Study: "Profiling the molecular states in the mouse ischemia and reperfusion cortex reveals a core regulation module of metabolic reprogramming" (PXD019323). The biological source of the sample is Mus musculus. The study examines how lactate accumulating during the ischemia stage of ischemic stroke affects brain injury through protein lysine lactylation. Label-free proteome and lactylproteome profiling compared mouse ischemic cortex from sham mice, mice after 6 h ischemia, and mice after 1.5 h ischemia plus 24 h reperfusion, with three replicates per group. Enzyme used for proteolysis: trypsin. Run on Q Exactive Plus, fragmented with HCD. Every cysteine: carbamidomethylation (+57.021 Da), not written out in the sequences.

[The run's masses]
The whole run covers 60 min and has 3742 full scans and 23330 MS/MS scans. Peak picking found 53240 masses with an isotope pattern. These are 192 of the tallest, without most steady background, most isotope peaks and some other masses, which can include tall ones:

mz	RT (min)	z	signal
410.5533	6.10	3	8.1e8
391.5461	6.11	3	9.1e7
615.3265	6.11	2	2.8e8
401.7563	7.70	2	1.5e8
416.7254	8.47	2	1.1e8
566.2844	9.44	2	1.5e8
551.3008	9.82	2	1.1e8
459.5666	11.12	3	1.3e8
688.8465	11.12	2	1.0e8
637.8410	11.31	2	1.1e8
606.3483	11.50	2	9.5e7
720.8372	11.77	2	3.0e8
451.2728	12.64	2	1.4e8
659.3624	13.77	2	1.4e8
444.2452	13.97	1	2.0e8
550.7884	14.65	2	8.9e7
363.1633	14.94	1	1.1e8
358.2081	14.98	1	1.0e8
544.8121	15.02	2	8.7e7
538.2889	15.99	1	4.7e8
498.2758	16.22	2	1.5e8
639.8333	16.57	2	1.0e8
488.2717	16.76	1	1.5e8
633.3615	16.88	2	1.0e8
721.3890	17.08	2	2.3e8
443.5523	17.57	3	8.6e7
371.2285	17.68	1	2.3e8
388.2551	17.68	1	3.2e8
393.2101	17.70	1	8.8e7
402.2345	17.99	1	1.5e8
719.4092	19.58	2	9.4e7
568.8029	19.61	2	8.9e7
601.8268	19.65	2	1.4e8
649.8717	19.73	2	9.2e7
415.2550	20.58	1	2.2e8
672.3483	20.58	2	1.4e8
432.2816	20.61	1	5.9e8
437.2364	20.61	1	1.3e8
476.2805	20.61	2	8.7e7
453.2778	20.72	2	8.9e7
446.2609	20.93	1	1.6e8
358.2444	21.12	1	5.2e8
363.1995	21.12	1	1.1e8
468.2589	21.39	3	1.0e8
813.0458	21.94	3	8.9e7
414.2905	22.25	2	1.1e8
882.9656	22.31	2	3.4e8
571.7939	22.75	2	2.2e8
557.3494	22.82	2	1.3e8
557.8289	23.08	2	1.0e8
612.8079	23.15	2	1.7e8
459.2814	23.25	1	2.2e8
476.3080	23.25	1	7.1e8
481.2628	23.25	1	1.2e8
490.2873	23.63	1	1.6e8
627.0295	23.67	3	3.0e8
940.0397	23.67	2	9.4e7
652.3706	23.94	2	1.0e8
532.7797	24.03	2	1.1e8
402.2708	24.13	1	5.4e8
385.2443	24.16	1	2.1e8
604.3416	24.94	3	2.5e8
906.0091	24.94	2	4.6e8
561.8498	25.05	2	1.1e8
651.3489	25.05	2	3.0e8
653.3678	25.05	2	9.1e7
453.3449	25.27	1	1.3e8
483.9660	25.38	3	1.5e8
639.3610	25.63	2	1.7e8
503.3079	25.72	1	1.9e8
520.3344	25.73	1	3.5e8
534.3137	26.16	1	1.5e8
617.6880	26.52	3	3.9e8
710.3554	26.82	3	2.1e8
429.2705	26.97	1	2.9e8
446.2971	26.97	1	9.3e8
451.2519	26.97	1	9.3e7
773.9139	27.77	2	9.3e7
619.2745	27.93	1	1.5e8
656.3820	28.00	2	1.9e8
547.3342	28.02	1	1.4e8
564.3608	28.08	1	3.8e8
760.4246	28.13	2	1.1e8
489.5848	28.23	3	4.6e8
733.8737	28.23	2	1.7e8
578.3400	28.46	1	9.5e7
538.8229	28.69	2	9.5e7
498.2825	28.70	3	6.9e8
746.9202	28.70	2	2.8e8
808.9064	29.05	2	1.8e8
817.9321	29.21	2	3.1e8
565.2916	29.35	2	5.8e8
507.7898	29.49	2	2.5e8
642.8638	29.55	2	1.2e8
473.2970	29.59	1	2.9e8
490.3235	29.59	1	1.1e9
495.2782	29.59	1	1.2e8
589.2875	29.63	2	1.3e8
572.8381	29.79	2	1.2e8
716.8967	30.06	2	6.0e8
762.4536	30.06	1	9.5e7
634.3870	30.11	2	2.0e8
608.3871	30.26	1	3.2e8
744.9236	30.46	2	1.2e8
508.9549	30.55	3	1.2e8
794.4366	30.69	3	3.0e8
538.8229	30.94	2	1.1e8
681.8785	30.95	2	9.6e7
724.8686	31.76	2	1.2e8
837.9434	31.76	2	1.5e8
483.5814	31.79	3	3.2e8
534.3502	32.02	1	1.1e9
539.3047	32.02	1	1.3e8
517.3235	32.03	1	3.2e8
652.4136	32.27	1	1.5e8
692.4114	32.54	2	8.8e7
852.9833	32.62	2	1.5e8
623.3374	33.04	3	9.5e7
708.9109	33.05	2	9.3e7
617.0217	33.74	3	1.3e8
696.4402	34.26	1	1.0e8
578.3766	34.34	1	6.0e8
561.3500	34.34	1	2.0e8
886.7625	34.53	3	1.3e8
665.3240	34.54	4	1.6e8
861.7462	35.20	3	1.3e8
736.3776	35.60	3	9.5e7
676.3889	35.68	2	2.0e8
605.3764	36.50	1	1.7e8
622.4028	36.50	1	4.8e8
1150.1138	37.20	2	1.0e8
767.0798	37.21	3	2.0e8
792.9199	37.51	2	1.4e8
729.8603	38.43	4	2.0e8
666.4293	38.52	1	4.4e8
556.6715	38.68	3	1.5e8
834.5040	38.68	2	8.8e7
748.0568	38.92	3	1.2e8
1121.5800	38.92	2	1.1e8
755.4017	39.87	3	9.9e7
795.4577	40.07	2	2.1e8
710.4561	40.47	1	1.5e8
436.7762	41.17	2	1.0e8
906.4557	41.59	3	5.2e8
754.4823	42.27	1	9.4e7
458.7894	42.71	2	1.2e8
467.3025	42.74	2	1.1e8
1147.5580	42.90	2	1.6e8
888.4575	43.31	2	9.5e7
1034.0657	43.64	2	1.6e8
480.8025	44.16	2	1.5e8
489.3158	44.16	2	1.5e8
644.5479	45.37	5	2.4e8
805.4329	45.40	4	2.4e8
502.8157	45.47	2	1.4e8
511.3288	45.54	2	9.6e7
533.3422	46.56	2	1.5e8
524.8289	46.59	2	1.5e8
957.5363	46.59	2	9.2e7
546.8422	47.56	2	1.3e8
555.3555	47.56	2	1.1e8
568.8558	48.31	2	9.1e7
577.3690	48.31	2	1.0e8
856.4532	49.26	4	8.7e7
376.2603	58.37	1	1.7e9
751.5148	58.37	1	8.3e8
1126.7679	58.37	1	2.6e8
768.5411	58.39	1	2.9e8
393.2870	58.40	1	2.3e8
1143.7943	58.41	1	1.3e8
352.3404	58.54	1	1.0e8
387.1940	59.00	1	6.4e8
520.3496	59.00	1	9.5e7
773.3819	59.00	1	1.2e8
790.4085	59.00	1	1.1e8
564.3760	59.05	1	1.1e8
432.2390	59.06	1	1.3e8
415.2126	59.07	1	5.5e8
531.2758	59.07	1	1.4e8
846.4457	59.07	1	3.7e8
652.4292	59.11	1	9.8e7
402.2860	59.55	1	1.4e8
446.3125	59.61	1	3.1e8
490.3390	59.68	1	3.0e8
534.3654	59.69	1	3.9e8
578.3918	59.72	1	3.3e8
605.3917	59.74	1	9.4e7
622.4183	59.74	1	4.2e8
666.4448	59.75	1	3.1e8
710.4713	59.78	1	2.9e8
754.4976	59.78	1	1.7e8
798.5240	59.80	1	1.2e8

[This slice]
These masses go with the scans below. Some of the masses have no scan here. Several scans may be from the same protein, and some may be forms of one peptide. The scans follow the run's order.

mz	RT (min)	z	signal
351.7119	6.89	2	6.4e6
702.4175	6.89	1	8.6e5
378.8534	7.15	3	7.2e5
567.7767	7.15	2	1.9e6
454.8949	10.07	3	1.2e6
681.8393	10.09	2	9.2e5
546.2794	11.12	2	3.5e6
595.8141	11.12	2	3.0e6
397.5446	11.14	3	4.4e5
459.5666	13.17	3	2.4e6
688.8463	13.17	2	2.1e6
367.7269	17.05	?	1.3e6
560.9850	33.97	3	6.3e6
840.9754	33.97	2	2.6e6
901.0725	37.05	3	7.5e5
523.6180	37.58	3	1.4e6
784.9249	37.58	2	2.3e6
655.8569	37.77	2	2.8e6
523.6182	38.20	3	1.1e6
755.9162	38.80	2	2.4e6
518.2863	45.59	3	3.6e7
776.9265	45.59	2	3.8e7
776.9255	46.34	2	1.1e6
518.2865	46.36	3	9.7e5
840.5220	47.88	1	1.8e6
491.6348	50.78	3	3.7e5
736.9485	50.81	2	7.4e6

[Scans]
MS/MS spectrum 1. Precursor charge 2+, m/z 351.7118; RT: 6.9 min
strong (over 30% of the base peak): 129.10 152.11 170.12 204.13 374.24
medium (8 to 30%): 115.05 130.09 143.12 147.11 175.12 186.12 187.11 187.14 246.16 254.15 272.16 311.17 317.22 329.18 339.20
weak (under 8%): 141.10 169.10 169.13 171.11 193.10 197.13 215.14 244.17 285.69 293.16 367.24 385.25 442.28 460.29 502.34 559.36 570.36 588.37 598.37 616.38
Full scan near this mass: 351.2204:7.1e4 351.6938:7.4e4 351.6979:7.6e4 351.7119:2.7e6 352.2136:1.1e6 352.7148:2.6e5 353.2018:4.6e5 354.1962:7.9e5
Peptide matches:
  GGK(hib)GLGK - 0.90
From: Histone H4 (H4c1, P62806)
Annotation:
115.05  b(2)+
129.10  y(1)-H2O+
130.09  y(1)-NH3+
143.12  int GL-CO
147.11  y(1)+
171.11  int GL
186.12  y(2)-H2O+
187.11  y(2)-NH3+
204.13  y(2)+
244.17  int GK(hib)-CO
272.16  int GK(hib)
311.17  b(3)-H2O+
317.22  y(3)+
329.18  b(3)+
374.24  y(4)+
385.25  int K(hib)GL
588.37  y(5)+

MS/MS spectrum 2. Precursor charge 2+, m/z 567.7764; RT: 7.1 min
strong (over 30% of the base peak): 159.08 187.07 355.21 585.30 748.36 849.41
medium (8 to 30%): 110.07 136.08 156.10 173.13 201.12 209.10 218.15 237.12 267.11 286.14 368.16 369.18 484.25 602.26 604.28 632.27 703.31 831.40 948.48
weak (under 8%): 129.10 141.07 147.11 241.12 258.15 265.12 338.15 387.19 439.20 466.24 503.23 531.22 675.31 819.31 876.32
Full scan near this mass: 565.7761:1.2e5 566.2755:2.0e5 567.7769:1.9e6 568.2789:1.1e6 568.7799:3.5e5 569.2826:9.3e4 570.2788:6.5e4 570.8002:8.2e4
Peptide matches:
  DAVTYTEHAK - 0.99
From: Histone H4 (H4c1, P62806)
Annotation:
110.07  immonium H
129.10  y(1)-H2O+
136.08  immonium Y
147.11  y(1)+
159.08  a(2)+
187.07  b(2)+
201.12  y(2)-NH3+
209.10  int HA
218.15  y(2)+
237.12  int TY-CO
258.15  a(3)+
265.12  int TY
267.11  int EH
286.14  b(3)+
338.15  int EHA
355.21  y(3)+
368.16  int TEH
369.18  b(4)-H2O+
387.19  b(4)+
439.20  int TEHA
466.24  y(4)-H2O+
484.25  y(4)+
531.22  int YTEH
585.30  y(5)+
748.36  y(6)+
831.40  y(7)-H2O+
849.41  y(7)+
948.48  y(8)+

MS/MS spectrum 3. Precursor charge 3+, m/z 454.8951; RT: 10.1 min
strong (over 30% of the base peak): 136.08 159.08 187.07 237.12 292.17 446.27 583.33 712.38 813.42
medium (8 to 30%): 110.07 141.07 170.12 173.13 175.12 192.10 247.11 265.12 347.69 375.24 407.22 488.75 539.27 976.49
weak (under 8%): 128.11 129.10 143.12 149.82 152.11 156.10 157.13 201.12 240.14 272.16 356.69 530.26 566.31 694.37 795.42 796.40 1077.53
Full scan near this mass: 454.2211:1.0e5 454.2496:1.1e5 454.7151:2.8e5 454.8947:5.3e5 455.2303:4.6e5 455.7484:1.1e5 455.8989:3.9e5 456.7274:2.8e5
Compared with scan 2, this peptide measures about 228.13 Da heavier. Recurring here: scan 2's b(2)+. Moved by the same mass: that scan's y(1)+ to 375.24 (y(2)+ here), y(2)+ to 446.27 (y(3)+ here), y(3)+ to 583.33 (y(4)+ here), y(4)+ to 712.38 (y(5)+ here), y(5)+ to 813.42 (y(6)+ here).
Peptide matches:
  DAVTYTEHAK(lac)R - 0.90
From: Histone H4 (H4c1, P62806)
Annotation:
110.07  immonium H
136.08  immonium Y
159.08  a(2)+
173.13  int VT-CO
175.12  y(1)+
187.07  b(2)+
201.12  int VT
237.12  int TY-CO
247.11  int TY-H2O
265.12  int TY
272.16  int AK(lac)
292.17  y(4)++
347.69  y(5)-H2O++
356.69  y(5)++
375.24  y(2)+
407.22  y(6)++
446.27  y(3)+
488.75  y(7)++
530.26  y(8)-H2O++
539.27  y(8)++
566.31  y(4)-NH3+
583.33  y(4)+
694.37  y(5)-H2O+
712.38  y(5)+
796.40  y(6)-NH3+
813.42  y(6)+
976.49  y(7)+
1077.53  y(8)+

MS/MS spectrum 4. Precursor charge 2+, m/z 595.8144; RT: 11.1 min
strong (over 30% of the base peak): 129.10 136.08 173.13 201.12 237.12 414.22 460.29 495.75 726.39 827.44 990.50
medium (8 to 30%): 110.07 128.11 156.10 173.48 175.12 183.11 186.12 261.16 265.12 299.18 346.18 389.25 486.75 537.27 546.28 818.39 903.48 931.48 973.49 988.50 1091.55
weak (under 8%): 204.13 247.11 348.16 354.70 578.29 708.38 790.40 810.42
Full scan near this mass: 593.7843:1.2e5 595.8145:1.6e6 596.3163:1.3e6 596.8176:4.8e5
Peptide matches:
  VTYTEHAK(hib)R - 0.90
From: Histone H4 (H4c1, P62806)
Annotation:
110.07  immonium H
136.08  immonium Y
173.13  a(2)+
175.12  y(1)+
183.11  b(2)-H2O+
201.12  b(2)+
237.12  int TY-CO
247.11  int TY-H2O
265.12  int TY
299.18  y(4)++
346.18  b(3)-H2O+
354.70  y(5)-H2O++
389.25  y(2)+
414.22  y(6)++
460.29  y(3)+
486.75  y(7)-H2O++
495.75  y(7)++
537.27  y(8)-H2O++
546.28  y(8)++
708.38  y(5)-H2O+
726.39  y(5)+
810.42  y(6)-NH3+
827.44  y(6)+
973.49  y(7)-NH3+
990.50  y(7)+
1091.55  y(8)+

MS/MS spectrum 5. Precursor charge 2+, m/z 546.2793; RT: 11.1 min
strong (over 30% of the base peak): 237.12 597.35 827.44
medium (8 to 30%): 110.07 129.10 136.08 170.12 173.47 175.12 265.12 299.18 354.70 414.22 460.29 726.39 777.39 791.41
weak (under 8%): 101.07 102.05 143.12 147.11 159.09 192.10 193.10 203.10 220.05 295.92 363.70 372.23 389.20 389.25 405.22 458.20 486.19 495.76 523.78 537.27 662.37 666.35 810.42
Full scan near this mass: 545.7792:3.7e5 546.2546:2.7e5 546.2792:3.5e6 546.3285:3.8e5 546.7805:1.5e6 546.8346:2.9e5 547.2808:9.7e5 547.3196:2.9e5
Relative to scan 4, this peptide measures about 99.07 Da lighter. The two peak together, so the shorter may have broken off the longer in the ion source. The peaks in common include that scan's y(1)+, y(2)+, y(3)+, y(4)++, y(5)+, y(6)+, y(6)++ and y(7)++.
Peptide matches:
  TYTEHAK(hib)R - 0.90
From: Histone H4 (H4c1, P62806)
Annotation:
102.05  immonium E
110.07  immonium H
136.08  immonium Y
175.12  y(1)+
237.12  a(2)+
265.12  b(2)+
299.18  y(4)++
354.70  y(5)-H2O++
363.70  y(5)++
372.23  y(2)-NH3+
389.25  y(2)+
405.22  y(6)-H2O++
414.22  y(6)++
460.29  y(3)+
495.76  y(7)++
537.27  precursor-H2O++
597.35  y(4)+
726.39  y(5)+
810.42  y(6)-NH3+
827.44  y(6)+

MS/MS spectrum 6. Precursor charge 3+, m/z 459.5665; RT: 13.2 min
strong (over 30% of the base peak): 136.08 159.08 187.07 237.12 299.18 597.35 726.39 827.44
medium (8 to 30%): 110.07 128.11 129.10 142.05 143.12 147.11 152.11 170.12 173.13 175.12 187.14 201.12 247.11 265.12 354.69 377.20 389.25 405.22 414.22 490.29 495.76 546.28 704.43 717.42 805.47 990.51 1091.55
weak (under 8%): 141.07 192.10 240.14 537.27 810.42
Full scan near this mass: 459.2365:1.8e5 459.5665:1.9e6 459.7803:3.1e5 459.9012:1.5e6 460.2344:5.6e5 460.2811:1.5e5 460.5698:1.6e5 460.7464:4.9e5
Relative to scan 4, the neutral mass is about 186.06 Da heavier. Recurring here: scan 4's y(4)++, y(5)+, y(6)+, y(6)++, y(7)+, y(7)++, y(8)+ and y(8)++.
Peptide matches:
  DAVTYTEHAK(hib)R - 0.90
From: Histone H4 (H4c1, P62806)
Annotation:
110.07  immonium H
136.08  immonium Y
159.08  a(2)+
173.13  int VT-CO
175.12  y(1)+
187.07  b(2)+
201.12  int VT
237.12  int TY-CO
247.11  int TY-H2O
265.12  int TY
299.18  y(4)++
354.69  y(5)-H2O++
389.25  y(2)+
405.22  y(6)-H2O++
414.22  y(6)++
495.76  y(7)++
546.28  y(8)++
597.35  y(4)+
726.39  y(5)+
810.42  y(6)-NH3+
827.44  y(6)+
990.51  y(7)+
1091.55  y(8)+

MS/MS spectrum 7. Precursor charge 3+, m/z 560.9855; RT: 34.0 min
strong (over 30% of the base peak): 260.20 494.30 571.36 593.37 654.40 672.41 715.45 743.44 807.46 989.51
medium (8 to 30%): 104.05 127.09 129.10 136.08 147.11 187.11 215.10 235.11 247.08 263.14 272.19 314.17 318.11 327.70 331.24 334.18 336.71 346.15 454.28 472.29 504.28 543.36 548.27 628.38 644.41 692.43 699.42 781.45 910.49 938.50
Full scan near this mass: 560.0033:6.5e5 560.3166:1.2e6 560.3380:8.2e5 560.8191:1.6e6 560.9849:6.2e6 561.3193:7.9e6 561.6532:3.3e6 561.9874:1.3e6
Peptide matches:
  RK(hib)TVTAMDVVYALK - 0.90
From: Histone H4 (H4c1, P62806)
Annotation:
104.05  immonium M
129.10  y(1)-H2O+
136.08  immonium Y
147.11  y(1)+
187.11  int DV-CO
215.10  int DV
235.11  int YA
247.08  int MD
260.20  y(2)+
263.14  int VY
314.17  int DVV
318.11  int AMD
327.70  b(5)-H2O++
331.24  y(3)+
334.18  int VYA
336.71  b(5)++
346.15  int MDV
454.28  b(3)-H2O+
472.29  b(3)+
494.30  y(4)+
543.36  a(4)+
571.36  b(4)+
593.37  y(5)+
644.41  a(5)+
654.40  b(5)-H2O+
672.41  b(5)+
692.43  y(6)+
715.45  a(6)+
743.44  b(6)+
807.46  y(7)+
938.50  y(8)+
989.51  b(8)+

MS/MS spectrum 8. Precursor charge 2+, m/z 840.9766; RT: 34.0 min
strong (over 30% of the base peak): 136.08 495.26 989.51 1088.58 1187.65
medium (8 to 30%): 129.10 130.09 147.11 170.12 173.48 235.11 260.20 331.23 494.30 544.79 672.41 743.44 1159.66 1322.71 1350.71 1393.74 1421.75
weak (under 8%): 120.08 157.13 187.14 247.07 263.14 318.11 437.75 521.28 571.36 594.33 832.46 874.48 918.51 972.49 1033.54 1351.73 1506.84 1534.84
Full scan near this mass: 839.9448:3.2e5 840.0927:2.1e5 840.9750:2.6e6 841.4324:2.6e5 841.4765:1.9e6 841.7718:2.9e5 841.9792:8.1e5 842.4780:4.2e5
Same neutral mass as scan 7, in a different charge state and at about the same time. Recurring here: that scan's b(4)+, b(5)+, b(6)+, b(8)+, y(1)+, y(2)+, y(3)+ and y(4)+.
Peptide matches:
  RK(hib)TVTAMDVVYALK - 0.90
From: Histone H4 (H4c1, P62806)
Annotation:
129.10  y(1)-H2O+
130.09  y(1)-NH3+
136.08  immonium Y
147.11  y(1)+
235.11  int YA
247.07  int MD
260.20  y(2)+
263.14  int VY
318.11  int AMD
331.23  y(3)+
437.75  b(7)++
494.30  y(4)+
495.26  b(8)++
544.79  b(9)++
571.36  b(4)+
594.33  b(10)++
672.41  b(5)+
743.44  b(6)+
832.46  precursor-NH3++
874.48  b(7)+
972.49  b(8)-NH3+
989.51  b(8)+
1088.58  b(9)+
1159.66  a(10)+
1187.65  b(10)+
1322.71  a(11)+
1350.71  b(11)+
1393.74  a(12)+
1421.75  b(12)+
1506.84  y(13)-H2O+
1534.84  b(13)+

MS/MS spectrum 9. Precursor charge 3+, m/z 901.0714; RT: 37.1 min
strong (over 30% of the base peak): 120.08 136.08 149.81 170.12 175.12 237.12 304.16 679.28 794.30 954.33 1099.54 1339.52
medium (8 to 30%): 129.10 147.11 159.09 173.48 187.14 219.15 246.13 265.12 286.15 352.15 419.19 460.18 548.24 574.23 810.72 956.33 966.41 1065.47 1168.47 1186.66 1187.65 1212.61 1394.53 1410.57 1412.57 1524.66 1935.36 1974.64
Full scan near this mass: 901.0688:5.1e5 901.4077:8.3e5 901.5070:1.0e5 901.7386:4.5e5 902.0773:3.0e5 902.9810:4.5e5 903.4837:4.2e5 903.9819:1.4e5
Peptide matches:
  TYSWDNAQVILAGNK(hib)CDMEDER - 0.90
From: Ras-related protein Rab-3C (Rab3c, P62823)
Annotation:
136.08  immonium Y
159.09  immonium W
175.12  y(1)+
237.12  a(2)+
265.12  b(2)+
286.15  y(2)-H2O+
304.16  y(2)+
352.15  b(3)+
419.19  y(3)+
548.24  y(4)+
679.28  y(5)+
794.30  y(6)+
954.33  y(7)+
966.41  b(8)+
1065.47  b(9)+
1168.47  y(8)+
1339.52  y(10)+
1410.57  y(11)+

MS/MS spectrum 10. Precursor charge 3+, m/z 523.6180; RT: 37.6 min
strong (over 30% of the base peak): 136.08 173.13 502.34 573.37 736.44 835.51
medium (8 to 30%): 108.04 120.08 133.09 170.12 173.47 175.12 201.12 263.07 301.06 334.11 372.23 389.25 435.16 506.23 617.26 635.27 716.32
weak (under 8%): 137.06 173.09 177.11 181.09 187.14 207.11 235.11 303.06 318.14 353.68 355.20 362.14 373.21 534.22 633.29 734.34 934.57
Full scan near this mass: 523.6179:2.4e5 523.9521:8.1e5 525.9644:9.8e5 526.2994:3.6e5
Peptide matches:
  TVTAM(ox)DVVYALK(hib)R - 0.90
From: Histone H4 (H4c1, P62806)
Annotation:
136.08  immonium Y
173.09  int TA
173.13  a(2)+
175.12  y(1)+
201.12  b(2)+
207.11  int YA-CO
235.11  int YA
263.07  int M(ox)D
334.11  int AM(ox)D
355.20  b(4)-H2O+
362.14  int M(ox)DV
372.23  y(2)-NH3+
373.21  b(4)+
389.25  y(2)+
435.16  int TAM(ox)D
502.34  y(3)+
573.37  y(4)+
617.26  b(6)-H2O+
635.27  b(6)+
716.32  b(7)-H2O+
734.34  b(7)+
736.44  y(5)+
835.51  y(6)+
934.57  y(7)+

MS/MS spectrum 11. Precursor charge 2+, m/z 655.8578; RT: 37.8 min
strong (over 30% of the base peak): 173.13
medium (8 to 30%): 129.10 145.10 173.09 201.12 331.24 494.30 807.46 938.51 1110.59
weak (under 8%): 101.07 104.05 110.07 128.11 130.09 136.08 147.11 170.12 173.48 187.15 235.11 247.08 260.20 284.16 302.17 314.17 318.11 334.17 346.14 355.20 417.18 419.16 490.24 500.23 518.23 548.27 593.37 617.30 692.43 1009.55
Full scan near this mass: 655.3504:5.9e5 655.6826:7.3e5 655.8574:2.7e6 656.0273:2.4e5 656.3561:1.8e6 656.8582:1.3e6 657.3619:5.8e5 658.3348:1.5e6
Relative to scan 7, this peptide measures about 370.23 Da lighter. Recurring here: that scan's y(1)+, y(2)+, y(3)+, y(4)+, y(5)+, y(6)+, y(7)+ and y(8)+. Moved by the same mass: that scan's b(4)+ to 201.12 (b(2)+ here), b(5)+ to 302.17 (b(3)+ here).
Peptide matches:
  TVTAMDVVYALK - 0.99
From: Histone H4 (H4c1, P62806)
Annotation:
104.05  immonium M
129.10  y(1)-H2O+
130.09  y(1)-NH3+
136.08  immonium Y
145.10  int TA-CO
147.11  y(1)+
173.09  int TA
173.13  a(2)+
201.12  b(2)+
235.11  int YA
247.08  int MD
260.20  y(2)+
284.16  b(3)-H2O+
302.17  b(3)+
314.17  int DVV
318.11  int AMD
331.24  y(3)+
334.17  int VYA
346.14  int MDV
355.20  b(4)-H2O+
417.18  int AMDV
419.16  int TAMD
494.30  y(4)+
593.37  y(5)+
692.43  y(6)+
807.46  y(7)+
938.51  y(8)+
1009.55  y(9)+
1110.59  y(10)+

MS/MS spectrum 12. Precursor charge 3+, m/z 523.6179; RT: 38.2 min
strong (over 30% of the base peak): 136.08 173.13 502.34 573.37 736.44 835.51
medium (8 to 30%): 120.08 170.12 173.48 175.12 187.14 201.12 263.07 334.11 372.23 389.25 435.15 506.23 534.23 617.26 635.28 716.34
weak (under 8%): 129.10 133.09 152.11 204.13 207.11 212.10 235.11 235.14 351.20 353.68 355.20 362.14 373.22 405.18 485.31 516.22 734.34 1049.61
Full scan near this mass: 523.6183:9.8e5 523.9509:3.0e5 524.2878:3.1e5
Same precursor as scan 10. The peaks in common include scan 10's b(6)+, b(7)+, y(1)+, y(2)+, y(3)+, y(4)+, y(5)+ and y(6)+.
Peptide matches:
  TVTAM(ox)DVVYALK(hib)R - 0.90
From: Histone H4 (H4c1, P62806)
Annotation:
136.08  immonium Y
173.13  a(2)+
175.12  y(1)+
201.12  b(2)+
207.11  int YA-CO
235.11  int YA
263.07  int M(ox)D
334.11  int AM(ox)D
355.20  b(4)-H2O+
362.14  int M(ox)DV
372.23  y(2)-NH3+
389.25  y(2)+
435.15  int TAM(ox)D
485.31  y(3)-NH3+
502.34  y(3)+
573.37  y(4)+
617.26  b(6)-H2O+
635.28  b(6)+
716.34  b(7)-H2O+
734.34  b(7)+
736.44  y(5)+
835.51  y(6)+
1049.61  y(8)+

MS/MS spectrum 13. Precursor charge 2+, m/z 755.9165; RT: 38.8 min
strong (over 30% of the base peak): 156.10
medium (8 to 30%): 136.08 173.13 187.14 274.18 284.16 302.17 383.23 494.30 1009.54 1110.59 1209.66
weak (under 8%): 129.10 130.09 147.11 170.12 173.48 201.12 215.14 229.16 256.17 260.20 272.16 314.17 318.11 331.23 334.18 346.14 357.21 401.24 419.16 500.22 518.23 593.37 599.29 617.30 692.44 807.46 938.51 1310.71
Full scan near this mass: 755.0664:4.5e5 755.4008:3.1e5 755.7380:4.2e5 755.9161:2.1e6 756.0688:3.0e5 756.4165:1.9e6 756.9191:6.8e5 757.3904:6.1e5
Against scan 11, this peptide measures about 200.12 Da heavier. Recurring here: scan 11's y(3)+, y(4)+, y(5)+, y(6)+, y(7)+, y(8)+, y(9)+ and y(10)+. Shifted by that mass: that scan's b(2)+ to 401.24 (b(3)+ here).
Peptide matches:
  K(lac)TVTAMDVVYALK - 0.90
From: Histone H4 (H4c1, P62806)
Annotation:
129.10  y(1)-H2O+
130.09  y(1)-NH3+
136.08  immonium Y
147.11  y(1)+
173.13  a(1)+
201.12  int TV
260.20  y(2)+
272.16  int VTA
274.18  a(2)+
284.16  b(2)-H2O+
302.17  b(2)+
314.17  int DVV
318.11  int AMD
331.23  y(3)+
334.18  int VYA
346.14  int MDV
383.23  b(3)-H2O+
401.24  b(3)+
419.16  int TAMD
494.30  y(4)+
593.37  y(5)+
692.44  y(6)+
807.46  y(7)+
938.51  y(8)+
1009.54  y(9)+
1110.59  y(10)+
1209.66  y(11)+
1310.71  y(12)+

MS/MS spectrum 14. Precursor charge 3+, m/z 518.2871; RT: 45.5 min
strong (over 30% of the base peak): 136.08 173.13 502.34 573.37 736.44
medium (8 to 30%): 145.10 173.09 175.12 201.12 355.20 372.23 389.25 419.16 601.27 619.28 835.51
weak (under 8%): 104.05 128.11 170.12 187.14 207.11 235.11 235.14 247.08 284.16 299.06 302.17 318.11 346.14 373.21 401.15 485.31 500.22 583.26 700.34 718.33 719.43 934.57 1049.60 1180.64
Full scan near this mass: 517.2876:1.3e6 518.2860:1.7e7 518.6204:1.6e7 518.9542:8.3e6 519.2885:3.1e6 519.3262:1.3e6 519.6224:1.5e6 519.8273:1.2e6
Against scan 12, the neutral mass is about 15.99 Da lighter. Recurring here: that scan's b(2)+, y(1)+, y(2)+, y(3)+, y(4)+, y(5)+, y(6)+ and y(8)+. Moved by the same mass: scan 12's b(6)+ to 619.28.
Peptide matches:
  TVTAMDVVYALK(hib)R - 0.90
From: Histone H4 (H4c1, P62806)
Annotation:
104.05  immonium M
136.08  immonium Y
145.10  int TA-CO
173.09  int TA
173.13  a(2)+
175.12  y(1)+
201.12  b(2)+
207.11  int YA-CO
235.11  int YA
247.08  int MD
284.16  b(3)-H2O+
302.17  b(3)+
318.11  int AMD
346.14  int MDV
355.20  b(4)-H2O+
372.23  y(2)-NH3+
373.21  b(4)+
389.25  y(2)+
419.16  int TAMD
485.31  y(3)-NH3+
502.34  y(3)+
573.37  y(4)+
601.27  b(6)-H2O+
619.28  b(6)+
700.34  b(7)-H2O+
736.44  y(5)+
835.51  y(6)+
934.57  y(7)+
1049.60  y(8)+
1180.64  y(9)+

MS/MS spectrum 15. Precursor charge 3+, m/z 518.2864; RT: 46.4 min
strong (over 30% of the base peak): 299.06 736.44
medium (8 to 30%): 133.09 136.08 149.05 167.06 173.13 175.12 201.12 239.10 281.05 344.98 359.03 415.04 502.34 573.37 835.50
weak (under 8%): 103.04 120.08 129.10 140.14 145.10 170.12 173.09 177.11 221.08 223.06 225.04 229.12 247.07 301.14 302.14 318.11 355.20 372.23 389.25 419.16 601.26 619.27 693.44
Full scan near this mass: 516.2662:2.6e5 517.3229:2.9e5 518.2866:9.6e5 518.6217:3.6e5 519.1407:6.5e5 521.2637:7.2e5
The same precursor as scan 14. The peaks in common include scan 14's b(2)+, b(6)+, y(1)+, y(2)+, y(3)+, y(4)+, y(5)+ and y(6)+.
Peptide matches:
  TVTAMDVVYALK(hib)R - 0.90
From: Histone H4 (H4c1, P62806)
Annotation:
136.08  immonium Y
173.13  a(2)+
175.12  y(1)+
201.12  b(2)+
318.11  int AMD
355.20  b(4)-H2O+
372.23  y(2)-NH3+
389.25  y(2)+
419.16  int TAMD
502.34  y(3)+
573.37  y(4)+
601.26  b(6)-H2O+
619.27  b(6)+
736.44  y(5)+
835.50  y(6)+

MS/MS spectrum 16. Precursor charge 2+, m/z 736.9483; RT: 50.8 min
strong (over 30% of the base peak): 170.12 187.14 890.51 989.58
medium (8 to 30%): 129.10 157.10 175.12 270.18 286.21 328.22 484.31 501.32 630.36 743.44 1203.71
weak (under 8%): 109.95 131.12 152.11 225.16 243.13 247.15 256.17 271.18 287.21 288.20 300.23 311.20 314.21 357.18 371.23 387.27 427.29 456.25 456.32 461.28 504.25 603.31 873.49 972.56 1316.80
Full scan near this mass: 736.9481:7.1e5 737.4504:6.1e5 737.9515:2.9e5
Peptide matches:
  GVLK(hib)VFLENVIR - 0.90
From: Histone H4 (H4c1, P62806)
Annotation:
129.10  a(2)+
157.10  b(2)+
175.12  y(1)+
243.13  int LE
247.15  int VF
270.18  b(3)+
271.18  y(2)-NH3+
286.21  int K(hib)V-CO
288.20  y(2)+
300.23  int LK(hib)-CO
314.21  int K(hib)V
328.22  int LK(hib)
357.18  int LEN
387.27  y(3)+
427.29  int VLK(hib)
456.25  int LENV
456.32  a(4)+
461.28  int K(hib)VF
484.31  b(4)+
501.32  y(4)+
504.25  int FLEN
630.36  y(5)+
743.44  y(6)+
873.49  y(7)-NH3+
890.51  y(7)+
989.58  y(8)+
1203.71  y(9)+
1316.80  y(10)+

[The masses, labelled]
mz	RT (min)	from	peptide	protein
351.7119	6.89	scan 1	GGK(hib)GLGK	H4c1
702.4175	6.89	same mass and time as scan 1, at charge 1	GGK(hib)GLGK	H4c1
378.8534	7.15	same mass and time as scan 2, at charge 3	DAVTYTEHAK	H4c1
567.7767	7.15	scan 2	DAVTYTEHAK	H4c1
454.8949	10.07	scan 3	DAVTYTEHAK(lac)R	H4c1
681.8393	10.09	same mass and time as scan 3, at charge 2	DAVTYTEHAK(lac)R	H4c1
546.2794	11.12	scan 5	TYTEHAK(hib)R	H4c1
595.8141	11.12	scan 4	VTYTEHAK(hib)R	H4c1
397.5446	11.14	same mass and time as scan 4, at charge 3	VTYTEHAK(hib)R	H4c1
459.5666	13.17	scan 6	DAVTYTEHAK(hib)R	H4c1
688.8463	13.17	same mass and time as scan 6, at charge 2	DAVTYTEHAK(hib)R	H4c1
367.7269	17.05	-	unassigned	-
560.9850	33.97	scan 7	RK(hib)TVTAMDVVYALK	H4c1
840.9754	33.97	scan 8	RK(hib)TVTAMDVVYALK	H4c1
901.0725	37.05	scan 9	TYSWDNAQVILAGNK(hib)CDMEDER	Rab3c
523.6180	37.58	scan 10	TVTAM(ox)DVVYALK(hib)R	H4c1
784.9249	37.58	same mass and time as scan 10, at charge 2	TVTAM(ox)DVVYALK(hib)R	H4c1
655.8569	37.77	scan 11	TVTAMDVVYALK	H4c1
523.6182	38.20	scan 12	TVTAM(ox)DVVYALK(hib)R	H4c1
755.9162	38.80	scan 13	K(lac)TVTAMDVVYALK	H4c1
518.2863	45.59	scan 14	TVTAMDVVYALK(hib)R	H4c1
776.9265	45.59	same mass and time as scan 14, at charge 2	TVTAMDVVYALK(hib)R	H4c1
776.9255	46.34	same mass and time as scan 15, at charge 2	TVTAMDVVYALK(hib)R	H4c1
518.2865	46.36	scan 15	TVTAMDVVYALK(hib)R	H4c1
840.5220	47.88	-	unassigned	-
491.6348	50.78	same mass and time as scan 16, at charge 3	GVLK(hib)VFLENVIR	H4c1
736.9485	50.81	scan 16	GVLK(hib)VFLENVIR	H4c1

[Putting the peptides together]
- Scans 1, 2, 3, 4, 5, 6, 7, 8, 10, 11, 12, 13, 14, 15 and 16: 10 peptides of Histone H4 (H4c1, P62806). These scans cover residues 7-13 and 57-93 of its 103 residues.